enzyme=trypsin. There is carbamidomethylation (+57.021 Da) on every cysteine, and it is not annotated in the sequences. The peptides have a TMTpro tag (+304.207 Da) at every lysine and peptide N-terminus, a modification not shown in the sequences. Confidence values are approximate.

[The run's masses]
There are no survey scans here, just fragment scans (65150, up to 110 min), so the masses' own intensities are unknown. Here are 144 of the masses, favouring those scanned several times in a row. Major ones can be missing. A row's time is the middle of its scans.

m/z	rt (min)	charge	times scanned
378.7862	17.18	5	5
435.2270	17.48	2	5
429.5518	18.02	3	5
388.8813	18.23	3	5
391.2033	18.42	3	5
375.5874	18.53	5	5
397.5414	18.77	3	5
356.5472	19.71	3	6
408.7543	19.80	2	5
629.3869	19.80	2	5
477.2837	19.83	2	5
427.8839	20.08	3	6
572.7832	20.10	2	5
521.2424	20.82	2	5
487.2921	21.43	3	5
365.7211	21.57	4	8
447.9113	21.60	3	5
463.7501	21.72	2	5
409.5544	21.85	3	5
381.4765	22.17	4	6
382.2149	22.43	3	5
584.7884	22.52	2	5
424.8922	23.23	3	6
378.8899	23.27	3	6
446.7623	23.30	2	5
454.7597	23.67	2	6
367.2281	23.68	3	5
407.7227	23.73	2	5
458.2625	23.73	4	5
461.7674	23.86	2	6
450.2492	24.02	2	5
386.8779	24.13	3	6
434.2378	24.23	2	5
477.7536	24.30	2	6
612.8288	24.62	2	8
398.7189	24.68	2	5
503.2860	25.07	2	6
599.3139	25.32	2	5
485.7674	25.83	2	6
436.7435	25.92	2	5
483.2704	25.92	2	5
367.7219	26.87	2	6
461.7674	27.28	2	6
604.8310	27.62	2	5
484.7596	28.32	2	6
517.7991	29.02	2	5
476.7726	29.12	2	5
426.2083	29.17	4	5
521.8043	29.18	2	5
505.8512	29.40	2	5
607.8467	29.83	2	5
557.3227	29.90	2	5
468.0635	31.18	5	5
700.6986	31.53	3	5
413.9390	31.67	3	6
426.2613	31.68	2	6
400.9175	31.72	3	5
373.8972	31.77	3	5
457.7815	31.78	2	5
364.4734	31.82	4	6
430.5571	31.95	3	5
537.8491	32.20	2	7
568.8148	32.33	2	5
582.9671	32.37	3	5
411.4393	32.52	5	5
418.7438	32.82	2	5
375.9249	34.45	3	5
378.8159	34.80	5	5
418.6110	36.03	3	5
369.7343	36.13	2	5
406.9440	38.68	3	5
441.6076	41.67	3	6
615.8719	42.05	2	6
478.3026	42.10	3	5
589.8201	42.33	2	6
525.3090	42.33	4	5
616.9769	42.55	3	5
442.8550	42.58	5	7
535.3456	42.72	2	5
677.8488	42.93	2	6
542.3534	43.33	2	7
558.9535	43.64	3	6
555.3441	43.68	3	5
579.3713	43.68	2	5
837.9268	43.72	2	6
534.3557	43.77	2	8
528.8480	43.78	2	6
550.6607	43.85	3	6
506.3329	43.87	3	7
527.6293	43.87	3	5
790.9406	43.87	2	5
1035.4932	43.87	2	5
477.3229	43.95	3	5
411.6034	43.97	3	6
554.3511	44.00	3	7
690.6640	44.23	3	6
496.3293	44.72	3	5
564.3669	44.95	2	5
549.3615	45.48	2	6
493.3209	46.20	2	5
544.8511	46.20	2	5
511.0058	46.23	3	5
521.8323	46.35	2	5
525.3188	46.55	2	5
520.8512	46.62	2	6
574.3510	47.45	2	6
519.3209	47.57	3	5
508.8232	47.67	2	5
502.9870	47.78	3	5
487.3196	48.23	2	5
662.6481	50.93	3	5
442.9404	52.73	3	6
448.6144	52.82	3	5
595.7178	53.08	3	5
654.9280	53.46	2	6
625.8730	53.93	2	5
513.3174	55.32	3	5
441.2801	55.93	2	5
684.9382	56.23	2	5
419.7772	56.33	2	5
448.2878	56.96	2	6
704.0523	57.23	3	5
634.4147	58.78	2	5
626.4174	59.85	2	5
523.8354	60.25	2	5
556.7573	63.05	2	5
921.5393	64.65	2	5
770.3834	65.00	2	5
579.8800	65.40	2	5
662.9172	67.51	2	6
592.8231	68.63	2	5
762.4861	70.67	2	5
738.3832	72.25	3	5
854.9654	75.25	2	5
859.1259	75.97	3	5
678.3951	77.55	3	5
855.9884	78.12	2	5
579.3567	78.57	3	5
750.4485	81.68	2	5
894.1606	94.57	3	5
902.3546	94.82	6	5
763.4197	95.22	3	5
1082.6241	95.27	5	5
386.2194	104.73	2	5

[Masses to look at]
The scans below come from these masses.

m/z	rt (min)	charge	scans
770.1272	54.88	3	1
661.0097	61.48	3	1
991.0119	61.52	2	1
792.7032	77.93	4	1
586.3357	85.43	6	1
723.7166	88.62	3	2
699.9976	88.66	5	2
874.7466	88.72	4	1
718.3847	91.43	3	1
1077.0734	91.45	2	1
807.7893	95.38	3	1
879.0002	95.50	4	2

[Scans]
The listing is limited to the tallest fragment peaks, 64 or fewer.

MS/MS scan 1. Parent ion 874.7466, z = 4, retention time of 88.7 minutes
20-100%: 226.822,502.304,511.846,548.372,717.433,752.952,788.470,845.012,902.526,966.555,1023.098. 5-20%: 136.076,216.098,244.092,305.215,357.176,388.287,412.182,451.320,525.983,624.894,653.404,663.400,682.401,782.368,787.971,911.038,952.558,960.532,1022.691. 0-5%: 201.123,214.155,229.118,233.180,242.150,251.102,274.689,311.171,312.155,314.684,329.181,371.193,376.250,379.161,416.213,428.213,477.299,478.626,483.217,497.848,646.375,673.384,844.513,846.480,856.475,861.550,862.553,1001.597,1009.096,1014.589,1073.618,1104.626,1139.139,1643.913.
Proposed sequence: ATLKPEGQAALDQLYSQLSN[-17.0265]LDPK
Confidence: medium, 75%
Assigned peaks: 451.320 y1; 548.372 y2; 274.689 y2++; 663.400 y3; 960.532 y6; 1073.618 y7; 376.250 b1; 477.299 b2; 1022.691 b4; 511.846 b4++; 624.894 b6++; 653.404 b7++; 717.433 b8++; 752.952 b9++; 788.470 b10++; 845.012 b11++; 902.526 b12++; 966.555 b13++; 1023.098 b14++; 1104.626 b15++; 646.375 y3-NH3; 856.475 y5-NH3; 1014.589 b14-NH3++; 1139.139 b16-H2O++; 201.123 internal LS; 214.155 internal QL-CO; 216.098 internal SQ; 229.118 internal LD; 242.150 internal QL; 244.092 internal DQ; 251.102 internal YS; 311.171 internal SQL-H2O; 329.181 internal SQL; 357.176 internal LDQ; 371.193 internal AALD; 379.161 internal YSQ; 412.182 internal PEGQ; 416.213 internal SQLS; 428.213 internal ALDQ; 483.217 internal PEGQA; 136.076 imm(Y); 305.215 cleaved tag

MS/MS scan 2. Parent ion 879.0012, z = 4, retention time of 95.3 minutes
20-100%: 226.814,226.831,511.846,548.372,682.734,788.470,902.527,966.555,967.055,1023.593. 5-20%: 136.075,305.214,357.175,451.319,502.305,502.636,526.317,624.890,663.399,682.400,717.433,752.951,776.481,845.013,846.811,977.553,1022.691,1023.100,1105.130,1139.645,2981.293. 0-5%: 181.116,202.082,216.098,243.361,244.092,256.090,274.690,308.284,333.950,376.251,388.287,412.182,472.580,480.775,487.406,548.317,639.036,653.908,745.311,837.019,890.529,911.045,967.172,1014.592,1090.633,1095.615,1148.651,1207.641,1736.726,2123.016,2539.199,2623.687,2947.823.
Proposed sequence: ATLKPEGQAALDQLYSQLSNLDPK
Confidence: high, 99%
Assigned peaks: 451.319 y1; 548.372 y2; 274.690 y2++; 663.399 y3; 776.481 y4; 890.529 y5; 977.553 y6; 1090.633 y7; 376.251 b1; 1022.691 b4; 511.846 b4++; 624.890 b6++; 717.433 b8++; 752.951 b9++; 788.470 b10++; 845.013 b11++; 902.527 b12++; 966.555 b13++; 1023.100 b14++; 1014.592 b14-NH3++; 1095.615 b15-H2O++; 202.082 internal SN; 216.098 internal SQ; 244.092 internal DQ; 357.175 internal LDQ; 412.182 internal PEGQ; 136.075 imm(Y); 305.214 cleaved tag; 967.055 b13++ 13C; 1023.593 b14++ 13C

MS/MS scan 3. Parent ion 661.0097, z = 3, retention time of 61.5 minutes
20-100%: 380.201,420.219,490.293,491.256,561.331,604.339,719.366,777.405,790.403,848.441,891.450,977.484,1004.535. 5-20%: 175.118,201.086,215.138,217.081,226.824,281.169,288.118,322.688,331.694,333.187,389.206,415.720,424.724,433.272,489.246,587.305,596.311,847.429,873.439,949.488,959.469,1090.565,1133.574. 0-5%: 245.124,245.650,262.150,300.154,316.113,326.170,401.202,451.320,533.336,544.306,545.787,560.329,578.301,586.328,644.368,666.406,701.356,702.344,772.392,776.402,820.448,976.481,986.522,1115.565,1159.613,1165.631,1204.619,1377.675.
Proposed sequence: QGATDAEITADLASASR
Confidence: high, 99%
Assigned peaks: 175.118 y1; 262.150 y2; 333.187 y3; 420.219 y4; 491.256 y5; 604.339 y6; 719.366 y7; 790.403 y8; 891.450 y9; 1004.535 y10; 1133.574 y11; 1204.619 y12; 433.272 b1; 490.293 b2; 561.331 b3; 777.405 b5; 848.441 b6; 977.484 b7; 1090.565 b8; 1377.675 b11; 245.124 y2-NH3; 586.328 y6-H2O; 701.356 y7-H2O; 702.344 y7-NH3; 772.392 y8-H2O; 873.439 y9-H2O; 986.522 y10-H2O; 1115.565 y11-H2O; 544.306 b3-NH3; 644.368 b4-H2O; 959.469 b7-H2O; 533.336 a3; 820.448 a6; 949.488 a7; 201.086 internal AE; 215.138 internal IT; 217.081 internal TD; 288.118 internal ATD; 300.154 internal ADL; 316.113 internal DAE; 401.202 internal ITAD

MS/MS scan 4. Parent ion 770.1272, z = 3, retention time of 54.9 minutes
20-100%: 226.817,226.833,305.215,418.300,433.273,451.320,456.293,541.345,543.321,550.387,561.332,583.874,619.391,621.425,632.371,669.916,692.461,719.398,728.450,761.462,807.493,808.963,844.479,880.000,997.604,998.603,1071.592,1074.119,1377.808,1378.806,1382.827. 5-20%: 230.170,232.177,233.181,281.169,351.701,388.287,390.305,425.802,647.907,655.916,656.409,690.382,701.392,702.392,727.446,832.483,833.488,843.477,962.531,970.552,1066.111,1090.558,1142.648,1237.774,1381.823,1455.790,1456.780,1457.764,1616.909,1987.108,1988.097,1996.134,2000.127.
Proposed sequence: IKTSQATYDAAVK
Confidence: high, 99%
Assigned peaks: 451.320 y1; 550.387 y2; 621.425 y3; 692.461 y4; 807.493 y5; 970.552 y6; 1071.592 y7; 1142.648 y8; 418.300 b1; 425.802 b2++; 583.874 b5++; 1237.774 b6; 619.391 b6++; 669.916 b7++; 1616.909 b9; 808.963 b9++; 844.479 b10++; 880.000 b11++; 390.305 a1; 305.215 cleaved tag

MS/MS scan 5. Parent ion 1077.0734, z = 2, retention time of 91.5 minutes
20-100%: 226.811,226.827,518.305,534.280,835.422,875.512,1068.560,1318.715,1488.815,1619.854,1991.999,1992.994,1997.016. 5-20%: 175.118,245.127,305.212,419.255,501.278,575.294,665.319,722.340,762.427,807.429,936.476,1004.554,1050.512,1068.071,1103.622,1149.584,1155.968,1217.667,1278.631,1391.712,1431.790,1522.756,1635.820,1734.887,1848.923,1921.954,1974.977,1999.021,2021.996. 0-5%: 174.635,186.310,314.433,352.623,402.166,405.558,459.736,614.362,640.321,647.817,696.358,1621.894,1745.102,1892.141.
Proposed sequence: NDMGLTNVEIMIPFVR
Confidence: high, 99%
Assigned peaks: 175.118 y1; 518.305 y4; 762.427 y6; 875.512 y7; 1004.554 y8; 1103.622 y9; 1217.667 y10; 1318.715 y11; 1431.790 y12; 1488.815 y13; 1619.854 y14; 1734.887 y15; 419.255 b1; 534.280 b2; 665.319 b3; 722.340 b4; 835.422 b5; 936.476 b6; 1050.512 b7; 1149.584 b8; 1278.631 b9; 1391.712 b10; 1522.756 b11; 1635.820 b12; 501.278 y4-NH3; 614.362 y5-NH3; 807.429 a5; 1068.071 p-H2O++; 1068.560 p-NH3++; 245.127 internal PF; 305.212 cleaved tag

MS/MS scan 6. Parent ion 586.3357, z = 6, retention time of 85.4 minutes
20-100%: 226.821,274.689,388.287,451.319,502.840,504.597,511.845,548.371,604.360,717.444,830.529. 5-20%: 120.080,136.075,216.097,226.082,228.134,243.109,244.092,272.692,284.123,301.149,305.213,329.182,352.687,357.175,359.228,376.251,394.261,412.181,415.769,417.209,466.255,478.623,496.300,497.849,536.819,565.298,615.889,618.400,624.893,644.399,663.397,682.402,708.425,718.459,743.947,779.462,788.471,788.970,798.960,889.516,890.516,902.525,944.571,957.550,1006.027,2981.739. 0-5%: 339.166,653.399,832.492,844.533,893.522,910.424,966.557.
The same neutral mass as scan 2, at another charge, but 10 min earlier. Recurring here: that scan's b6++, b10++, b12++, b13++, y1, y2, y2++ and y3.
Proposed sequence: ATLKPEGQAALDQLYSQLSNLDPK
Confidence: high, 99%
Assigned peaks: 451.319 y1; 548.371 y2; 274.689 y2++; 663.397 y3; 376.251 b1; 511.845 b4++; 624.893 b6++; 653.399 b7++; 788.471 b10++; 902.525 b12++; 966.557 b13++; 536.819 y7-H2O++; 502.840 b4-H2O++; 615.889 b6-H2O++; 644.399 b7-H2O++; 708.425 b8-H2O++; 743.947 b9-H2O++; 779.462 b10-H2O++; 893.522 b12-H2O++; 957.550 b13-H2O++; 216.097 internal SQ; 228.134 internal NL; 244.092 internal DQ; 284.123 internal PEG; 329.182 internal SQL; 357.175 internal LDQ; 412.181 internal PEGQ; 136.075 imm(Y); 305.213 cleaved tag; 788.970 b10++ 13C

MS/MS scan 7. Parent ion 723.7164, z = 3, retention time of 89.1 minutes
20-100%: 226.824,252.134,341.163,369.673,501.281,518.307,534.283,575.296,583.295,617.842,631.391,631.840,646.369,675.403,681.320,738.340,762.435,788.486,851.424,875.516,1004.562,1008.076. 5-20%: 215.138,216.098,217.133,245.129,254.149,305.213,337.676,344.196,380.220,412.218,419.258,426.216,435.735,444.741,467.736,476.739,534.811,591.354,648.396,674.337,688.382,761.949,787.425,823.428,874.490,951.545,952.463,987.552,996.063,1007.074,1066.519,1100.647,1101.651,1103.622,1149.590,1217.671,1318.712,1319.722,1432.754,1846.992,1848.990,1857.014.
Against scan 5, the neutral mass is about 16.00 Da heavier. Recurring here: that scan's b2, y4, y6, y7, y8, y9, y10 and y11. Shifted by that mass: that scan's b3 to 681.320, b4 to 738.340, b5 to 851.424, b6 to 952.463, b7 to 1066.519.
Proposed sequence: NDM[+15.9949]GLTNVEIMIPFVR
Confidence: high, 99%
Assigned peaks: 518.307 y4; 631.391 y5; 762.435 y6; 875.516 y7; 1004.562 y8; 1103.622 y9; 1217.671 y10; 1318.712 y11; 419.258 b1; 534.283 b2; 681.320 b3; 738.340 b4; 851.424 b5; 952.463 b6; 1066.519 b7; 501.281 y4-NH3; 787.425 b5-CH4SO; 823.428 a5; 215.138 internal LT; 216.098 internal TN; 245.129 internal IM; 344.196 internal PFV; 305.213 cleaved tag; 1319.722 y11 13C

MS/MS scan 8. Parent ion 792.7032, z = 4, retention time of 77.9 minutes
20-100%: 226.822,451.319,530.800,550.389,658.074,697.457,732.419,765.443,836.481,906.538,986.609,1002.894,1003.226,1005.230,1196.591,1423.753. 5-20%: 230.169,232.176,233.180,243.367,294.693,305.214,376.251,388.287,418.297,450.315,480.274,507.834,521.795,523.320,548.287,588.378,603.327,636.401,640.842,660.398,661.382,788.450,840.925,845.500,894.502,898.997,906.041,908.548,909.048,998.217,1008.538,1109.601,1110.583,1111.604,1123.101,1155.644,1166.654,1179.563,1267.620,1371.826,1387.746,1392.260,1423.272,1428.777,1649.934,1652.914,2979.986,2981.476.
Proposed sequence: AFLEAMNDPAKVEEMKK
Confidence: high, 99%
Assigned peaks: 451.319 y1; 507.834 y3++; 1371.826 y6; 986.609 y9++; 658.074 y9+++; 1166.654 y12++; 376.251 b1; 523.320 b2; 636.401 b3; 765.443 b4; 836.481 b5; 1196.591 b8; 898.997 b11++; 1179.563 b8-NH3; 788.450 p-NH3++++; 305.214 cleaved tag

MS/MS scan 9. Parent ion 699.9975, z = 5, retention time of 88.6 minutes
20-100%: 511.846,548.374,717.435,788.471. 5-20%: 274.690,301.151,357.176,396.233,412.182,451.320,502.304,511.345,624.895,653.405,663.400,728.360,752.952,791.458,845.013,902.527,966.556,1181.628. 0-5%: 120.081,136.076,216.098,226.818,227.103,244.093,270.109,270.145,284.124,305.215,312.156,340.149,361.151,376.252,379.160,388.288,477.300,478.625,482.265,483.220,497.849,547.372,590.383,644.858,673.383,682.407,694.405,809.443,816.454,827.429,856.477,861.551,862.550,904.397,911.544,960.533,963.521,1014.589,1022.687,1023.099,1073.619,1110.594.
Compared with scan 6, the neutral mass is about 17.02 Da lighter. Shared peaks include that scan's b7++, b10++, b12++, b13++, y1, y2, y2++ and y3.
Proposed sequence: ATLKPEGQAALDQLYSQLSN[-17.0265]LDPK
Confidence: medium, 75%
Assigned peaks: 451.320 y1; 548.374 y2; 274.690 y2++; 663.400 y3; 960.533 y6; 1073.619 y7; 644.858 y9++; 376.252 b1; 477.300 b2; 590.383 b3; 1022.687 b4; 511.846 b4++; 624.895 b6++; 653.405 b7++; 717.435 b8++; 752.952 b9++; 788.471 b10++; 845.013 b11++; 902.527 b12++; 966.556 b13++; 1023.099 b14++; 856.477 y5-NH3; 1014.589 b14-NH3++; 216.098 internal SQ; 227.103 internal PE; 244.093 internal DQ; 284.124 internal PEG; 357.176 internal LDQ; 361.151 internal YSQ-H2O; 379.160 internal YSQ; 412.182 internal PEGQ; 483.220 internal PEGQA; 136.076 imm(Y); 305.215 cleaved tag

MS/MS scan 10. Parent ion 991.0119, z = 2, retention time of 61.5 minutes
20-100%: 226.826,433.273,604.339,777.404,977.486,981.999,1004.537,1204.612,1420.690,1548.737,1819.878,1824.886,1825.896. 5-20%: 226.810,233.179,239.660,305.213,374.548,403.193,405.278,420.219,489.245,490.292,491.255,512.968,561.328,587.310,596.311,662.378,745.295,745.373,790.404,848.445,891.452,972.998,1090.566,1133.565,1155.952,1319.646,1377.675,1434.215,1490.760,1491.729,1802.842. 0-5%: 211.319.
Same neutral mass as scan 3, at another charge and at about the same time. The peaks in common include scan 3's y4, y5, y6, y8, y9, y10, y11 and y12.
Proposed sequence: QGATDAEITADLASASR
Confidence: high, 99%
Assigned peaks: 420.219 y4; 491.255 y5; 604.339 y6; 790.404 y8; 891.452 y9; 1004.537 y10; 1133.565 y11; 1204.612 y12; 1319.646 y13; 1420.690 y14; 1491.729 y15; 1548.737 y16; 433.273 b1; 490.292 b2; 561.328 b3; 662.378 b4; 777.404 b5; 848.445 b6; 977.486 b7; 1090.566 b8; 1377.675 b11; 1490.760 b12; 403.193 y4-NH3; 587.310 y6-NH3; 405.278 a1; 981.999 p-H2O++; 305.213 cleaved tag

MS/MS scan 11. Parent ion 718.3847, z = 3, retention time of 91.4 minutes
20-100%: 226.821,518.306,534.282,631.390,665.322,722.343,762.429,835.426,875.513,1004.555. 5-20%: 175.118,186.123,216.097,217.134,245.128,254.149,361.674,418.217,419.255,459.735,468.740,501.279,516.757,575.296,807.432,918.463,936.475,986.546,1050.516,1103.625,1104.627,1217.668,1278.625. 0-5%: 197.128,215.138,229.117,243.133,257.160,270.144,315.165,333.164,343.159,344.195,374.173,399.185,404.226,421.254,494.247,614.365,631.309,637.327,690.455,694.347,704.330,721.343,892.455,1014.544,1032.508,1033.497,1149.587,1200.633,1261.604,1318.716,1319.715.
Same neutral mass as scan 5, in a different charge state and at about the same time. The peaks in common include that scan's y1, y4, y6, y7, y8, y9, y10 and y11.
Proposed sequence: NDMGLTNVEIMIPFVR
Confidence: high, 99%
Assigned peaks: 175.118 y1; 421.254 y3; 518.306 y4; 631.390 y5; 762.429 y6; 875.513 y7; 1004.555 y8; 1103.625 y9; 1217.668 y10; 1318.716 y11; 419.255 b1; 534.282 b2; 665.322 b3; 722.343 b4; 835.426 b5; 936.475 b6; 1050.516 b7; 1149.587 b8; 1278.625 b9; 257.160 y2-NH3; 404.226 y3-NH3; 501.279 y4-NH3; 614.365 y5-NH3; 986.546 y8-H2O; 1200.633 y10-NH3; 704.330 b4-H2O; 918.463 b6-H2O; 1032.508 b7-H2O; 1033.497 b7-NH3; 1261.604 b9-NH3; 637.327 a3; 694.347 a4; 807.432 a5; 197.128 internal LT-H2O; 215.138 internal LT; 216.097 internal TN; 217.134 internal PF-CO; 229.117 internal VE; 243.133 internal EI; 245.128 internal PF; 315.165 internal TNV; 343.159 internal NVE; 344.195 internal PFV; 374.173 internal EIM; 1104.627 y9 13C; 1319.715 y11 13C

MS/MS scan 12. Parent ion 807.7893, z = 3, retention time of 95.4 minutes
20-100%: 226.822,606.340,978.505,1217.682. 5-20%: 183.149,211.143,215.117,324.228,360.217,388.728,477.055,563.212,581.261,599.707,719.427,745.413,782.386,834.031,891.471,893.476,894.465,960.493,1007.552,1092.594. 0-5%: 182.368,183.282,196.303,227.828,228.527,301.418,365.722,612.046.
Proposed sequence: TQ[+0.9840]ALGDSIIPIIITVYQDR
Confidence: fairly high, 85%
Assigned peaks: 581.261 y4; 894.465 y7; 1007.552 y8; 1217.682 y10; 606.340 b3; 719.427 b4; 891.471 b6; 978.505 b7; 960.493 b7-H2O; 183.149 internal IP-CO; 211.143 internal IP; 324.228 internal IIP

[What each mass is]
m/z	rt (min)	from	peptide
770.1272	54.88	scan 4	IKTSQATYDAAVK
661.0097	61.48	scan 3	QGATDAEITADLASASR
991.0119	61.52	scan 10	QGATDAEITADLASASR
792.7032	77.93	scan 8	AFLEAMNDPAKVEEMKK
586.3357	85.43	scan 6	ATLKPEGQAALDQLYSQLSNLDPK
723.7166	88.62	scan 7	NDM[+15.9949]GLTNVEIMIPFVR
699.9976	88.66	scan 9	ATLKPEGQAALDQLYSQLSN[-17.0265]LDPK (uncertain)
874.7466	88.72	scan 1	ATLKPEGQAALDQLYSQLSN[-17.0265]LDPK (uncertain)
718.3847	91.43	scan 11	NDMGLTNVEIMIPFVR
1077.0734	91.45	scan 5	NDMGLTNVEIMIPFVR
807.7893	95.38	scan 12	TQ[+0.9840]ALGDSIIPIIITVYQDR
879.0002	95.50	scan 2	ATLKPEGQAALDQLYSQLSNLDPK